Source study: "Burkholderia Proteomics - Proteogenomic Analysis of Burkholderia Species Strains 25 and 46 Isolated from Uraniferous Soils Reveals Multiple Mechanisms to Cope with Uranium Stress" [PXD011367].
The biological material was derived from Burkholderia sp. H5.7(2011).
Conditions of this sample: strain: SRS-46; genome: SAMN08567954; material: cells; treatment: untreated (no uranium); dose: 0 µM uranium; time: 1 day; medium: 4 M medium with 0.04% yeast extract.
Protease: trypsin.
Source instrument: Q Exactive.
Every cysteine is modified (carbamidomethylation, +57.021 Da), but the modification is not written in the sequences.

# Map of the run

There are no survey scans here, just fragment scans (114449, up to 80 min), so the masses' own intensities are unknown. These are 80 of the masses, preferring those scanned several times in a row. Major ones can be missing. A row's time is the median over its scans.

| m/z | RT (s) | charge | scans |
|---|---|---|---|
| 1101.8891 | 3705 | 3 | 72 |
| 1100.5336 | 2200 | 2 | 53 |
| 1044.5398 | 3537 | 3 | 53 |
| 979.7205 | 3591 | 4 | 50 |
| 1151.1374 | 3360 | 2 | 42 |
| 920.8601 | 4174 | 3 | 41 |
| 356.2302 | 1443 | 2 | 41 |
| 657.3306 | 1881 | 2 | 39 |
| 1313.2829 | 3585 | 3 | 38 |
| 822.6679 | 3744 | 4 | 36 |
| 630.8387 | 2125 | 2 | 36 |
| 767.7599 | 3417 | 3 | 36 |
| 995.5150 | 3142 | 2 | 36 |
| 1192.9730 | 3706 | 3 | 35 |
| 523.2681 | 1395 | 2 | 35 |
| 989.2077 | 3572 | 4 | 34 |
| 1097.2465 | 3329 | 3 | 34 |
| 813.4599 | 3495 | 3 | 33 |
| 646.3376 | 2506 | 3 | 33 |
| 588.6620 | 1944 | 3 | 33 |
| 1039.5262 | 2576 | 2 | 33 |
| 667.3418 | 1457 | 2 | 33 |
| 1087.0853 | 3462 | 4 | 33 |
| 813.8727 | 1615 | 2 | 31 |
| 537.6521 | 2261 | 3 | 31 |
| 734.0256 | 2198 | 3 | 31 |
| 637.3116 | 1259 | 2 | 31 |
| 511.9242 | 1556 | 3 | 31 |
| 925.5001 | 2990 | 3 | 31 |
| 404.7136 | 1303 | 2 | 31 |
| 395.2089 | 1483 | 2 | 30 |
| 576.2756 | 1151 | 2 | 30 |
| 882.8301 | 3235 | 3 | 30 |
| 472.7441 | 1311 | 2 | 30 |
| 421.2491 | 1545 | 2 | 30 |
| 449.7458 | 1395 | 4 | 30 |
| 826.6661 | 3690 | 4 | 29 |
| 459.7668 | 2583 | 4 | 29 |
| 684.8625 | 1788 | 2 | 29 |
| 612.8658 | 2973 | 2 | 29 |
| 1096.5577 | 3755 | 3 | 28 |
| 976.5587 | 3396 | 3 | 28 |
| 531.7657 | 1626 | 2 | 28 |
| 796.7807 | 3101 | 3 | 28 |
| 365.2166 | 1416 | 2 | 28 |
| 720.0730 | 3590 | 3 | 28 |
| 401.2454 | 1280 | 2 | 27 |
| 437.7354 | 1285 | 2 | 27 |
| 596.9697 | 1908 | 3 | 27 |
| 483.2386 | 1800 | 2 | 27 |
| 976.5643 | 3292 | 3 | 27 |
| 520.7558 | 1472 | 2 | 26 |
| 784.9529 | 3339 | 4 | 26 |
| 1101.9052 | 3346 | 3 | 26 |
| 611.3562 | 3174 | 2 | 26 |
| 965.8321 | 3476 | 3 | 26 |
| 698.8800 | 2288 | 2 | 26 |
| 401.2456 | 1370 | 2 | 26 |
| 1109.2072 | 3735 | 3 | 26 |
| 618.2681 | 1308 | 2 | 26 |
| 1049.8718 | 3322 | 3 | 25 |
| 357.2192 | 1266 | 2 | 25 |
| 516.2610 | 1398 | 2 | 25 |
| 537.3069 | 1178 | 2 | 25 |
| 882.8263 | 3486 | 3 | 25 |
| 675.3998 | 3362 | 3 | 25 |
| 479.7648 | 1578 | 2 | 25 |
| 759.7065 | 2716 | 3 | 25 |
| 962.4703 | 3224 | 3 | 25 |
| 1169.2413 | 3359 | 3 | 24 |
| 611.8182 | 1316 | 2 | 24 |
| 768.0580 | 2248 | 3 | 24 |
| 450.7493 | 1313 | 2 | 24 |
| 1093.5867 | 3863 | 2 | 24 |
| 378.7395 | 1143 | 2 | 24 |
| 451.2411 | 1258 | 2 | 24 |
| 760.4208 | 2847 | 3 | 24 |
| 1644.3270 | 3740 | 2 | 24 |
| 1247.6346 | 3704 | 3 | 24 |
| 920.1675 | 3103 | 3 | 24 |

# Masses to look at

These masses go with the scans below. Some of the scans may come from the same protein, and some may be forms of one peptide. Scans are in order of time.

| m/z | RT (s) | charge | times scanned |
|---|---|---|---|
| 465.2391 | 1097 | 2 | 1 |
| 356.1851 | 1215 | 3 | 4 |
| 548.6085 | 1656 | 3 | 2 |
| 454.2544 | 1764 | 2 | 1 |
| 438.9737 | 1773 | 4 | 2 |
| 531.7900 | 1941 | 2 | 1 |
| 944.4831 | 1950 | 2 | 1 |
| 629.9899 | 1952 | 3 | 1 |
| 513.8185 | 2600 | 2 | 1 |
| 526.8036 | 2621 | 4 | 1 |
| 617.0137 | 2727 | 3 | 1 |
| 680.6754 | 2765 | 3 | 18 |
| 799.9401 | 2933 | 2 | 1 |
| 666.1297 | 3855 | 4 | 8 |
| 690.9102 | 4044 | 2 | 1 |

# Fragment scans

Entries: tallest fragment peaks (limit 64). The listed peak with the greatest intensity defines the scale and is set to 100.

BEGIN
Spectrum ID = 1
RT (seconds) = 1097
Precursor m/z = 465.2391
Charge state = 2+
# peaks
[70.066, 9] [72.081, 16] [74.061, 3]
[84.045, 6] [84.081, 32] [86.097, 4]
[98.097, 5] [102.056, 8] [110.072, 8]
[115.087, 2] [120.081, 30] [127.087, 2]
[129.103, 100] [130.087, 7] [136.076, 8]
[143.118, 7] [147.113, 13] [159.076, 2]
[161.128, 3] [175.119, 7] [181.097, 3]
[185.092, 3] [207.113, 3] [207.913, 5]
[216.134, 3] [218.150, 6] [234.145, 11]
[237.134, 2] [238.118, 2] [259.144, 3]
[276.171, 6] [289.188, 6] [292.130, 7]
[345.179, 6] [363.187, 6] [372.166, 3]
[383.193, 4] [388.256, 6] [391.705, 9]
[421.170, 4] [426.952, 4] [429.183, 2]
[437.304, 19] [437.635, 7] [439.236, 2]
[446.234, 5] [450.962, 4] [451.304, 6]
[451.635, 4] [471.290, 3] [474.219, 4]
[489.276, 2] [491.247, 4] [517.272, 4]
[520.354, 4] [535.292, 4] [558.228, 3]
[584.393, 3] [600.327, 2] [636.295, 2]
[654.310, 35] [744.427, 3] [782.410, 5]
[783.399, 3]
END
Proposed sequence: FKYQESK (prob. 0.99)
Source protein: Translation initiation factor IF-3 (infC, A0AAQ0FB88, Burkholderia cepacia)
Fragment ions:
84.045  E-H2O immonium
84.081  K-NH3 immonium
102.056  E immonium
120.081  F immonium
129.103  y1-H2O
130.087  y1-NH3
136.076  Y immonium
147.113  y1
216.134  y2-H2O
234.145  y2
259.144  b2-NH3
276.171  b2
345.179  y3-H2O
363.187  y3
383.193  y6-NH3++
391.705  y6++
421.170  internal-YQE
439.236  b3
474.219  y4-NH3
491.247  y4
636.295  y5-H2O
654.310  y5
782.410  y6

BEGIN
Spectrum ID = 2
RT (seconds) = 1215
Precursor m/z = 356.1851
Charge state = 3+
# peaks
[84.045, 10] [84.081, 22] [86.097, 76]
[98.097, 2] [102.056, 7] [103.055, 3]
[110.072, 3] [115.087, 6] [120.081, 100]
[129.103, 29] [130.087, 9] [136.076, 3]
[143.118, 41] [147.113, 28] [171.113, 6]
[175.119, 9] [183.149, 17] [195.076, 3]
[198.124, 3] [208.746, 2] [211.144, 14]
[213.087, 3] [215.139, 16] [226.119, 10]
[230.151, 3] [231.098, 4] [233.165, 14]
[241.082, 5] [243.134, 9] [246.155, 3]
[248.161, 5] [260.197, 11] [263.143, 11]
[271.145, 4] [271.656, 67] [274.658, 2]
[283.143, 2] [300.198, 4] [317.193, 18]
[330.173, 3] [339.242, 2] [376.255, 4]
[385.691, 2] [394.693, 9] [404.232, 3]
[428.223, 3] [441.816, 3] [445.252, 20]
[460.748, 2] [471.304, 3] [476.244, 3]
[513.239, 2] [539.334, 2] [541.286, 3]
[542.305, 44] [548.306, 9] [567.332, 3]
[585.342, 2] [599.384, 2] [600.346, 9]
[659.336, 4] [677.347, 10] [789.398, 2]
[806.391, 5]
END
Proposed sequence: FLEEGDKTK (prob. 0.99)
Source protein: Translation initiation factor IF-3 (infC, A0AAQ0FB88, Burkholderia cepacia)
Fragment ions:
84.045  E-H2O immonium
84.081  K-NH3 immonium
86.097  L/I immonium
102.056  E immonium
120.081  F immonium
129.103  y1-H2O
130.087  y1-NH3
147.113  y1
230.151  y2-H2O
233.165  a2
248.161  y2
274.658  y5++
330.173  y6-H2O++
376.255  y3
394.693  y7-H2O++
548.306  y5
659.336  y6-H2O
677.347  y6
806.391  y7

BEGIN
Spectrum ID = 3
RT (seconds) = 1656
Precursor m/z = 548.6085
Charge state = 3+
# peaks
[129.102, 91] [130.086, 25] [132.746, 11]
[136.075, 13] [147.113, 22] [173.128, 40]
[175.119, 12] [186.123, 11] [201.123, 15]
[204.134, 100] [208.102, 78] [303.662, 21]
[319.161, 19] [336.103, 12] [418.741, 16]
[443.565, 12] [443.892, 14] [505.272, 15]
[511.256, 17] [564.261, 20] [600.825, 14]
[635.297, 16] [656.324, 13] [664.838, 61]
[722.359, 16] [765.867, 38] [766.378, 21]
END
Proposed sequence: no reliable match

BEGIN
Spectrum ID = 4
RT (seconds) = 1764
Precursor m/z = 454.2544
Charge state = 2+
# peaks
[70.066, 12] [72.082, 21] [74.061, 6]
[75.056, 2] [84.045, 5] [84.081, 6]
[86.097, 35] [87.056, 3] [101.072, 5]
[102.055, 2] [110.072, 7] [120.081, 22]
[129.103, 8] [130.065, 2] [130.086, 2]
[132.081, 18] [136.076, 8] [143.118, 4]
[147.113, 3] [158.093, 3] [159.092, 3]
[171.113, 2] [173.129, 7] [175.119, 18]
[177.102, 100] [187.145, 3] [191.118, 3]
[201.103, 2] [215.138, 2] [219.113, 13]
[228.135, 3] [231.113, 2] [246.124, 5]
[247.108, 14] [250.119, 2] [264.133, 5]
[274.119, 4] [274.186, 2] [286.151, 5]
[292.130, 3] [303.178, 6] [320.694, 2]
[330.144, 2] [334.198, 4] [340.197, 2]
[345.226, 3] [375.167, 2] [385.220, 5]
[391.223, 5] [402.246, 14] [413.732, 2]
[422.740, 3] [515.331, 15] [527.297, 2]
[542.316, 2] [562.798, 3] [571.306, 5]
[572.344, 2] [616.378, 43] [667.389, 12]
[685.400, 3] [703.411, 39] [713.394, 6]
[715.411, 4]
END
Proposed sequence: FGSTLVQR (prob. 0.99)
Source protein: Uncharacterized protein (NCTC10661_06394, A0AAE8NKW4, Burkholderia cepacia)
Fragment ions:
72.082  V immonium
74.061  T immonium
84.045  Q-NH3 immonium
86.097  L/I immonium
101.072  Q immonium
120.081  F immonium
158.093  y1-NH3
175.119  y1
177.102  a2
187.145  internal-TL-CO
215.138  internal-TL
228.135  internal-VQ
264.133  a3
274.119  b3-H2O
286.151  y2-NH3
292.130  b3
303.178  y2
375.167  b4-H2O
385.220  y3-NH3
402.246  y3
515.331  y4
616.378  y5
685.400  y6-H2O
703.411  y6

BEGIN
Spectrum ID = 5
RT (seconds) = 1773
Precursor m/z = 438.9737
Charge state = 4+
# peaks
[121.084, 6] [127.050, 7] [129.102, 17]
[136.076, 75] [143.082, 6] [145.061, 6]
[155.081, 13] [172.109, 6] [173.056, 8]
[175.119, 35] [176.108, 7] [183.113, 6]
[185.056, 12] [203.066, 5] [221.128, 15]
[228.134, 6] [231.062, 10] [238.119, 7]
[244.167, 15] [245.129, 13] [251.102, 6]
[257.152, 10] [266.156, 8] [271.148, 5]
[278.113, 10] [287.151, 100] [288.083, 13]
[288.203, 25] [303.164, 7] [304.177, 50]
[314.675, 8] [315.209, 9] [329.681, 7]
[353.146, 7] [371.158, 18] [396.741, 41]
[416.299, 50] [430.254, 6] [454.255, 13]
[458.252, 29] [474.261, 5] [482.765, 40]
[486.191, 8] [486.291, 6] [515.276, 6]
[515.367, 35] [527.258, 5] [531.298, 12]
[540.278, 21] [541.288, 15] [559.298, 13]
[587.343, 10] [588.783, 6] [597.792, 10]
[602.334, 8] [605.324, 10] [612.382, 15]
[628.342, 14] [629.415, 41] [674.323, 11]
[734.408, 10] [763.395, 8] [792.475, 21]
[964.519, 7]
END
Proposed sequence: FRPGTDDGDYNVKLR (prob. 0.99)
Source protein: Translation initiation factor IF-3 (infC, A0AAQ0FB88, Burkholderia cepacia)
Fragment ions:
136.076  Y immonium
145.061  internal-DG-CO
155.081  internal-PG
173.056  internal-DG
175.119  y1
203.066  internal-DD-CO
231.062  internal-DD
271.148  b5-H2O++
278.113  internal-YN
287.151  b2-NH3
288.083  internal-DDG
288.203  y2
304.177  b2
315.209  y5++
371.158  internal-PGTD
396.741  y6++
416.299  y3
430.254  a4
454.255  y7++
458.252  b4
482.765  y8++
515.367  y4
540.278  y9++
541.288  b5-H2O
559.298  b5
588.783  y10-H2O++
597.792  y10++
612.382  y5-NH3
629.415  y5
674.323  b6
792.475  y6
964.519  y8

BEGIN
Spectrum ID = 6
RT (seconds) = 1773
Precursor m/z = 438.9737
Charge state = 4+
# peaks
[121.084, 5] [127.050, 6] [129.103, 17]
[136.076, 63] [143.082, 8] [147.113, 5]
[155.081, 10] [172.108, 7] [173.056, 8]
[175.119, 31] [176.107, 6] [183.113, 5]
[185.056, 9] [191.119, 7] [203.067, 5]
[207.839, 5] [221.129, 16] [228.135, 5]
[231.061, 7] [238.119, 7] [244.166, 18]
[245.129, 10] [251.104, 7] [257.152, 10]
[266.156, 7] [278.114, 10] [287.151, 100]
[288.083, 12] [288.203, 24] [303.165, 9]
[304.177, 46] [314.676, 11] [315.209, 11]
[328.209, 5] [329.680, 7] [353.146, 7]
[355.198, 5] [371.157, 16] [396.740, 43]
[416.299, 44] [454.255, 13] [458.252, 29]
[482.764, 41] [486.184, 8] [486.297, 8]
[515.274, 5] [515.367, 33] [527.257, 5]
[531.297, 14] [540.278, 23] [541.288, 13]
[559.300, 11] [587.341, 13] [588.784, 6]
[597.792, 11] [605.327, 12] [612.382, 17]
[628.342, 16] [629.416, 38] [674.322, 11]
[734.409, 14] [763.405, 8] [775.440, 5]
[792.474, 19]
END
The same precursor as scan 5 and at about the same time. Recurring here: that scan's y5, y5++, y6, y6++, y7++, y8++, y9++ and y10++.
Proposed sequence: FRPGTDDGDYNVKLR (prob. 0.99)
Source protein: Translation initiation factor IF-3 (infC, A0AAQ0FB88, Burkholderia cepacia)
Fragment ions:
136.076  Y immonium
155.081  internal-PG
173.056  internal-DG
175.119  y1
203.067  internal-DD-CO
231.061  internal-DD
278.114  internal-YN
287.151  b2-NH3
288.083  internal-DDG
288.203  y2
304.177  b2
315.209  y5++
371.157  internal-PGTD
396.740  y6++
416.299  y3
454.255  y7++
458.252  b4
482.764  y8++
486.184  internal-PGTDD
515.367  y4
540.278  y9++
541.288  b5-H2O
559.300  b5
588.784  y10-H2O++
597.792  y10++
612.382  y5-NH3
629.416  y5
674.322  b6
775.440  y6-NH3
792.474  y6

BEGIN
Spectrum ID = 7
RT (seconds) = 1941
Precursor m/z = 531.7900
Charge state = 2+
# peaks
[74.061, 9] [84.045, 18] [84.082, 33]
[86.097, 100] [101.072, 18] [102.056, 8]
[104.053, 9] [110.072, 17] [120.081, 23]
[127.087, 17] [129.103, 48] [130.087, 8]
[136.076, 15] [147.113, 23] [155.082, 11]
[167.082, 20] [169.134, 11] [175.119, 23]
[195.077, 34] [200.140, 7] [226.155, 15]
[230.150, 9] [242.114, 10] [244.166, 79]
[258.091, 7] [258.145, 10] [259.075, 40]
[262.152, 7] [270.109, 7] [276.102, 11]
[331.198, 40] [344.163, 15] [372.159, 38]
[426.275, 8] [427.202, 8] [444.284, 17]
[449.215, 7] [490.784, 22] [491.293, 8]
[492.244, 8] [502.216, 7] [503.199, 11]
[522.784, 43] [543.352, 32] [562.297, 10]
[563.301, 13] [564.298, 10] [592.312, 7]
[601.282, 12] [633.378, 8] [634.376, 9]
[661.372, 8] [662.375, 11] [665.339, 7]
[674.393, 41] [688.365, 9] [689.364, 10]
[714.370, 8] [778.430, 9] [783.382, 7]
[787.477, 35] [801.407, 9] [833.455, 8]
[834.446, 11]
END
Proposed sequence: QM(+15.99)IMVLSPK (prob. 0.99)
Source protein: Translation initiation factor IF-3 (infC, A0AAQ0FB88, Burkholderia cepacia)
Fragment ions:
84.045  Q-NH3 immonium
84.082  K-NH3 immonium
86.097  L/I immonium
101.072  a1
104.053  M immonium
129.103  y1-H2O
130.087  y1-NH3
147.113  y1
226.155  y2-H2O
244.166  y2
258.091  b2-H2O
259.075  b2-NH3
276.102  b2
331.198  y3
372.159  b3-NH3
426.275  y4-H2O
444.284  y4
502.216  b4-H2O
503.199  b4-NH3
522.784  precursor-H2O++
543.352  y5
601.282  b5-H2O
674.393  y6
714.370  b6-H2O
787.477  y7
801.407  b7-H2O

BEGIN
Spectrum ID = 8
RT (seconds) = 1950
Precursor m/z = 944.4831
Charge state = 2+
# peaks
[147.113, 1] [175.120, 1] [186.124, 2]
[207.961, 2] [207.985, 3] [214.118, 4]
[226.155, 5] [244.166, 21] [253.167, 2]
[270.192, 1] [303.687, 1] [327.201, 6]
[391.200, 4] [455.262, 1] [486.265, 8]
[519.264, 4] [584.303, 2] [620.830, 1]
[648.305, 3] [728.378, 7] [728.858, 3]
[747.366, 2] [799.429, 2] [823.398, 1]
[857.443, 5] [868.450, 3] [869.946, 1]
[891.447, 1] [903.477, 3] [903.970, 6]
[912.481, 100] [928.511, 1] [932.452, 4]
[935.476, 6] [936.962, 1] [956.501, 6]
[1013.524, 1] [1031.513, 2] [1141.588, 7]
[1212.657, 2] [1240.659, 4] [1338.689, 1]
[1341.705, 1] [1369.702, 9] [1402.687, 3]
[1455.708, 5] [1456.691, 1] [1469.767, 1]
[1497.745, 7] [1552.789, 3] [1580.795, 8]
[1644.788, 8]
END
Proposed sequence: LRTDLEEVGQVEQM(+15.99)PK (prob. 0.99)
Source protein: Translation initiation factor IF-3 (infC, A0AAQ0FB88, Burkholderia cepacia)
Fragment ions:
147.113  y1
226.155  y2-H2O
244.166  y2
253.167  b2-NH3
270.192  b2
327.201  y3-CH4SO
391.200  y3
455.262  y4-CH4SO
486.265  b4
519.264  y4
584.303  y5-CH4SO
620.830  b11++
648.305  y5
747.366  y6
857.443  b7
868.450  y8-CH4SO
912.481  precursor-CH4SO++
928.511  a8
932.452  y8
935.476  precursor-H2O++
956.501  b8
1013.524  b9
1031.513  y9
1141.588  b10
1212.657  a11
1240.659  b11
1338.689  y12-CH4SO
1341.705  a12
1369.702  b12
1402.687  y12
1469.767  a13
1497.745  b13
1580.795  b14-CH4SO
1644.788  b14

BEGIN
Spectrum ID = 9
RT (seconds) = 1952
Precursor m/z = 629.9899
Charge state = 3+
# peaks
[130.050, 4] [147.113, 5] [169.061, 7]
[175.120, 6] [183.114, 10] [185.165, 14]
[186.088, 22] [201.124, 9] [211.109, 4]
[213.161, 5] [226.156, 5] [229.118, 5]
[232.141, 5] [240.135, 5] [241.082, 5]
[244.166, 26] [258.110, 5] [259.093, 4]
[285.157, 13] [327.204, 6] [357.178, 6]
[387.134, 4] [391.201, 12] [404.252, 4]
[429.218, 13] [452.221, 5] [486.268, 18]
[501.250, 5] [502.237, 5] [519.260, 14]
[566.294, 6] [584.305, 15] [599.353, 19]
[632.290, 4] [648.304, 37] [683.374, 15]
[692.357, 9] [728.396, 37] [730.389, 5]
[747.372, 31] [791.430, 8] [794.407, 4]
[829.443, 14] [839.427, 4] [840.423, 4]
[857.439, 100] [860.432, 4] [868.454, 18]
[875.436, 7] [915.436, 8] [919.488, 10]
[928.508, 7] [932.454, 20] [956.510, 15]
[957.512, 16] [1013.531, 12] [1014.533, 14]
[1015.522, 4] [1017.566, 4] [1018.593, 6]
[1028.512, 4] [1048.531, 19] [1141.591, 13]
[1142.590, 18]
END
The same neutral mass as scan 8, in a different charge state and at about the same time. Recurring here: that scan's b10, y1, y2, y3, y4, y5, y6 and y8.
Proposed sequence: LRTDLEEVGQVEQM(+15.99)PK (prob. 0.99)
Source protein: Translation initiation factor IF-3 (infC, A0AAQ0FB88, Burkholderia cepacia)
Fragment ions:
147.113  y1
186.088  internal-GQ
201.124  internal-DL-CO
226.156  y2-H2O
229.118  internal-DL
241.082  internal-EE-H2O
244.166  y2
258.110  internal-EQ
259.093  internal-EE
285.157  internal-VGQ
327.204  y3-CH4SO
357.178  internal-QVE
391.201  y3
429.218  b7++
486.268  b4
501.250  y4-H2O
502.237  y4-NH3
519.260  y4
584.305  y5-CH4SO
599.353  b5
648.304  y5
683.374  y6-CH4SO
728.396  b6
747.372  y6
829.443  a7
839.427  b7-H2O
857.439  b7
868.454  y8-CH4SO
875.436  y7
915.436  y8-NH3
928.508  a8
932.454  y8
956.510  b8
957.512  b8 iso1
1013.531  b9
1014.533  b9 iso1
1141.591  b10

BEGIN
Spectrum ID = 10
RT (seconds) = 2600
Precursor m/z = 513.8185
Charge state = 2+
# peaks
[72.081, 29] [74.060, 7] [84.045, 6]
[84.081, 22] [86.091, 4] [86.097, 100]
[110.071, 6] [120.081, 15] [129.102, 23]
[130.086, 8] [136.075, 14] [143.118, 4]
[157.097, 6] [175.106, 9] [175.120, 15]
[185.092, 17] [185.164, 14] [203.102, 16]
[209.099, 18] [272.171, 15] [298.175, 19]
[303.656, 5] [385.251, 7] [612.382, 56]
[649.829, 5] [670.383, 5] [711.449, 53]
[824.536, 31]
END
Proposed sequence: TTLVNLLPR (prob. 0.99)
Source protein: Lipid A export permease/ATP-binding protein MsbA (WT26_16010, A0A1B4PTZ9, Burkholderia cepacia)
Fragment ions:
72.081  V immonium
74.060  a1
86.097  L/I immonium
175.106  a2
175.120  y1
185.092  b2-H2O
203.102  b2
272.171  y2
298.175  b3-H2O
385.251  y3
612.382  y5
711.449  y6
824.536  y7

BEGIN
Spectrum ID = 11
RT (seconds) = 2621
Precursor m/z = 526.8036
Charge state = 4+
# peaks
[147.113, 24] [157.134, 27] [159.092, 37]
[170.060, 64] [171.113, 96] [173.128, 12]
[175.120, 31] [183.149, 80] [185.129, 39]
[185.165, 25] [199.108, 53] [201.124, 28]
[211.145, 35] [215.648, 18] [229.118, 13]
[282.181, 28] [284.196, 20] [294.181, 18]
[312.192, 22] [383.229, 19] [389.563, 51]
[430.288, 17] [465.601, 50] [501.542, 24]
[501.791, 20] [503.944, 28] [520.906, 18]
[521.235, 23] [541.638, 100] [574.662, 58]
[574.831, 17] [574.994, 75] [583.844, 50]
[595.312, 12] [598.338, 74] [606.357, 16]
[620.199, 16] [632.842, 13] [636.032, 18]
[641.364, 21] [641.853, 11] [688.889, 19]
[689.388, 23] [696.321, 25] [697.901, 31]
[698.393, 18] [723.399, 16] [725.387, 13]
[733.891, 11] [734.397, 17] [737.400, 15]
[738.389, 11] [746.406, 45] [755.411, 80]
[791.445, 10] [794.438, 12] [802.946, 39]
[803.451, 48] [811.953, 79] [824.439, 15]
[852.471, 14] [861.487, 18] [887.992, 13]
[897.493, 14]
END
Proposed sequence: TPLAVLDLDGLRPTPDRVR (prob. 0.99)
Source protein: 16S rRNA (Guanine(966)-N(2))-methyltransferase RsmD (WJ96_11015, A0AAW3MTQ3, Burkholderia ubonensis)
Fragment ions:
157.134  internal-LA-CO
171.113  a2
175.120  y1
183.149  internal-PL-CO
185.129  internal-LA
199.108  b2
201.124  internal-LD-CO
211.145  internal-PL
215.648  y3++
229.118  internal-LD
282.181  internal-PLA
284.196  a3
294.181  b3-H2O
312.192  b3
383.229  b4
389.563  y10+++
430.288  y3
465.601  y12+++
501.542  y18++++
501.791  y18++++ iso1
503.944  y13+++
541.638  y14+++
574.662  y15+++
574.831  y10-H2O++
574.994  y15+++ iso1
583.844  y10++
598.338  y16+++
632.842  y11-NH3++
636.032  y17+++
688.889  y12-H2O++
689.388  y12-NH3++
697.901  y12++
723.399  b14-NH3++
746.406  y13-H2O++
755.411  y13++
802.946  y14-H2O++
803.451  y14-H2O++ iso1
811.953  y14++
861.487  y15++

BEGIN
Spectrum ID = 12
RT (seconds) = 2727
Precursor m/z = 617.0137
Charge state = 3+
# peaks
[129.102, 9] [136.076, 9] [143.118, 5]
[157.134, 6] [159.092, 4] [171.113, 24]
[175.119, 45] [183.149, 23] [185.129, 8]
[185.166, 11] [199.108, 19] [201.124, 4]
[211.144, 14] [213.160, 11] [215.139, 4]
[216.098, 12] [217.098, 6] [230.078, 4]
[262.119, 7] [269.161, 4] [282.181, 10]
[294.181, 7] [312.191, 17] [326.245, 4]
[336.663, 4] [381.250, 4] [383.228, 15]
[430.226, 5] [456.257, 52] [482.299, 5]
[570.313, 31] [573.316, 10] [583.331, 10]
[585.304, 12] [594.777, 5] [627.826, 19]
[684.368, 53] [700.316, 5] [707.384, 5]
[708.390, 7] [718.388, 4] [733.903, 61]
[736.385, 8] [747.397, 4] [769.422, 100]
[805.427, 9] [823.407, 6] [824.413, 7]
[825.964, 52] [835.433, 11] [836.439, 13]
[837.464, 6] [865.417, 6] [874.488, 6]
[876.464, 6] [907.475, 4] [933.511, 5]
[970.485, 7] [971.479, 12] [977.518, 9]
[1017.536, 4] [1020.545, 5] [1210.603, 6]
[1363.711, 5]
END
Compared with scan 11, the neutral mass is about 255.17 Da lighter. Recurring here: that scan's b2, b3, b4 and y1. Shifted by that mass, divided by the ion's charge: that scan's y10++ to 456.257 (y8++ here), y12++ to 570.313 (y10++ here), y13++ to 627.826 (y11++ here), y14++ to 684.368 (y12++ here), y15++ to 733.903 (y13++ here).
Proposed sequence: TPLAVLDLDGLRPTPDR (prob. 0.99)
Source protein: 16S rRNA (Guanine(966)-N(2))-methyltransferase RsmD (WJ96_11015, A0AAW3MTQ3, Burkholderia ubonensis)
Fragment ions:
157.134  internal-LA-CO
171.113  a2
175.119  y1
183.149  internal-PL-CO
185.129  internal-LA
185.166  internal-VL-CO
199.108  b2
211.144  internal-PL
213.160  internal-VL
282.181  internal-PLA
294.181  b3-H2O
312.191  b3
381.250  internal-PLAV
383.228  b4
456.257  y8++
482.299  b5
570.313  y10++
583.331  y16+++
585.304  y5
627.826  y11++
684.368  y12++
733.903  y13++
769.422  y14++
825.964  y15++
837.464  y7-NH3
874.488  y16++

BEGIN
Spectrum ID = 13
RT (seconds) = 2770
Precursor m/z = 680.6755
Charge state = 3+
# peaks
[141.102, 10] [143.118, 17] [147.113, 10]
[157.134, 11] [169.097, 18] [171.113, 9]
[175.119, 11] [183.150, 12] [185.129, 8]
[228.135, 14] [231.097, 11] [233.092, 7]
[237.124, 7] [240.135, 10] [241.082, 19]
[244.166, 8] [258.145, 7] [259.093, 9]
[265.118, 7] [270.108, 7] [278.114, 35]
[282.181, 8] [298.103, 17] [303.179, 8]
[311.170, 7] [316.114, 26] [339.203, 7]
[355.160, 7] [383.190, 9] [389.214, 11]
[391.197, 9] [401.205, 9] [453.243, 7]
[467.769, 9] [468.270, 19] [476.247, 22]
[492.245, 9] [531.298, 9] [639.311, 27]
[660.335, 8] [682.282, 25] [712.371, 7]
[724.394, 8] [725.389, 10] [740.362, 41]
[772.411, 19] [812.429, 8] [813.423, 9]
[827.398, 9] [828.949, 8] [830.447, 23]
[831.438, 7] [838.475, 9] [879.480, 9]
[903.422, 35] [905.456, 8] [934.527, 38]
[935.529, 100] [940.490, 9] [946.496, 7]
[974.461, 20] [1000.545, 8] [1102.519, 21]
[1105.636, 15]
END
Proposed sequence: unknown

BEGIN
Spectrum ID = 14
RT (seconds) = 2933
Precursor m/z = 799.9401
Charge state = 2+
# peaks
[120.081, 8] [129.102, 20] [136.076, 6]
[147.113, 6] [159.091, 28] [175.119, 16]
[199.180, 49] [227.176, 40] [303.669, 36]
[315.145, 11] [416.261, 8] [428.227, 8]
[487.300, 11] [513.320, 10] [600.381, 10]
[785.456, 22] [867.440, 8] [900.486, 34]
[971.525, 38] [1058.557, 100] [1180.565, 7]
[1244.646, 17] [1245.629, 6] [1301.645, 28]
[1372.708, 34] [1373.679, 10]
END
Proposed sequence: LLAGWSADNALAQLR (prob. 0.99)
Source protein: Type II secretion system protein I (VL15_19680, A0A0J5WRR2, Burkholderia cepacia)
Fragment ions:
159.091  W immonium
175.119  y1
199.180  a2
227.176  b2
315.145  internal-AGW
416.261  y3
428.227  internal-LAGW
487.300  y4
600.381  y5
785.456  y7
900.486  y8
971.525  y9
1058.557  y10
1244.646  y11
1301.645  y12
1372.708  y13

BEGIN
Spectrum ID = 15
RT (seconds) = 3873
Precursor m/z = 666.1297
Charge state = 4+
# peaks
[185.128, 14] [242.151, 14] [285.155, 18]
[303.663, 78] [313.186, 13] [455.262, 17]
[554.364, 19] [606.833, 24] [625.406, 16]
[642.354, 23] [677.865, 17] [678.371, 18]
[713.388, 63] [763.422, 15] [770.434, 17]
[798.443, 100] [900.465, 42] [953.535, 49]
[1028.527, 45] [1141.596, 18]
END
Proposed sequence: no reliable match

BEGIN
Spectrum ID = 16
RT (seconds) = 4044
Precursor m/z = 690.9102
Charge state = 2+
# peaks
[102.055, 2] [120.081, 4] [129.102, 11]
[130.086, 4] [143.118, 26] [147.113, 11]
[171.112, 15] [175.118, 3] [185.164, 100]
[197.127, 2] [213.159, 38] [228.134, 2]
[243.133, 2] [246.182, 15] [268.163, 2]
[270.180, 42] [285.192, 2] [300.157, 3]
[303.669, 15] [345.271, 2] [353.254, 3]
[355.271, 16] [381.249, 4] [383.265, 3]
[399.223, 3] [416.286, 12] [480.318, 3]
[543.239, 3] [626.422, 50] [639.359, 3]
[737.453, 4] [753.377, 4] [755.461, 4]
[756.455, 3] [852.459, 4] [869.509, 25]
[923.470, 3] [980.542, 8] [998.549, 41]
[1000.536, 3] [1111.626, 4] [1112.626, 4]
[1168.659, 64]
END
Proposed sequence: LVGLENEPLGIVK (prob. 0.50); else LVGIENEPLGIVK (prob. 0.50)
Source protein: Translation initiation factor IF-3 (infC, A0AAQ0FB88, Burkholderia cepacia)
Fragment ions (best match):
102.055  E immonium
129.102  y1-H2O
130.086  y1-NH3
143.118  internal-GL-CO
147.113  y1
171.112  internal-GL
185.164  a2
213.159  b2
243.133  internal-LE
246.182  y2
268.163  internal-PLG
270.180  b3
300.157  internal-GLE
355.271  a4
381.249  internal-PLGI
383.265  b4
399.223  internal-VGLE
416.286  y4
480.318  internal-PLGIV
626.422  y6
737.453  y7-H2O
755.461  y7
869.509  y8
980.542  y9-H2O
998.549  y9
1111.626  y10
1112.626  y10 iso1
1168.659  y11

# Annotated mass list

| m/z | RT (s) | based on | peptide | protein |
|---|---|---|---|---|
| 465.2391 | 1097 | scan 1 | FKYQESK | infC |
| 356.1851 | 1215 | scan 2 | FLEEGDKTK | infC |
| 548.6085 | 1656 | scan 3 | unknown | - |
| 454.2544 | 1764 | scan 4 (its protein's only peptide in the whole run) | FGSTLVQR | Uncharacterized protein (A0AAE8NKW4) (rests on one peptide) |
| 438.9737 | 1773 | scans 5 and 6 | FRPGTDDGDYNVKLR | infC |
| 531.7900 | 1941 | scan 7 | QM(+15.99)IMVLSPK | infC |
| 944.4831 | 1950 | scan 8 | LRTDLEEVGQVEQM(+15.99)PK | infC |
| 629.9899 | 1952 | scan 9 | LRTDLEEVGQVEQM(+15.99)PK | infC |
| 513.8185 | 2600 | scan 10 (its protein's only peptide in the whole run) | TTLVNLLPR | Lipid A export permease/ATP-binding protein MsbA (A0A1B4PTZ9) (rests on one peptide) |
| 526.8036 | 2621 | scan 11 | TPLAVLDLDGLRPTPDRVR | 16S rRNA (Guanine(966)-N(2))-methyltransferase RsmD (A0AAW3MTQ3) |
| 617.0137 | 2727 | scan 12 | TPLAVLDLDGLRPTPDR | 16S rRNA (Guanine(966)-N(2))-methyltransferase RsmD (A0AAW3MTQ3) |
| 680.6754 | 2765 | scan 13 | unknown | - |
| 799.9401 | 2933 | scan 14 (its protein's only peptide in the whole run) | LLAGWSADNALAQLR | Type II secretion system protein I (A0A0J5WRR2) (rests on one peptide) |
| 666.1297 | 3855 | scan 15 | unknown | - |
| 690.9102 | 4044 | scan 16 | LVGLENEPLGIVK (I or L uncertain) | infC |

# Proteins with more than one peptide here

- Scans 1, 2, 5, 6, 7, 8, 9 and 16: 6 peptides of Translation initiation factor IF-3 (infC, A0AAQ0FB88, Burkholderia cepacia). These scans cover residues 21-33, 68-74, 93-107, 112-120, 143-158 and 163-171 of its 174 residues.
- Scans 11 and 12: 2 peptides of 16S rRNA (Guanine(966)-N(2))-methyltransferase RsmD (WJ96_11015, A0AAW3MTQ3, Burkholderia ubonensis). These scans cover residues 34-52 of its 207 residues.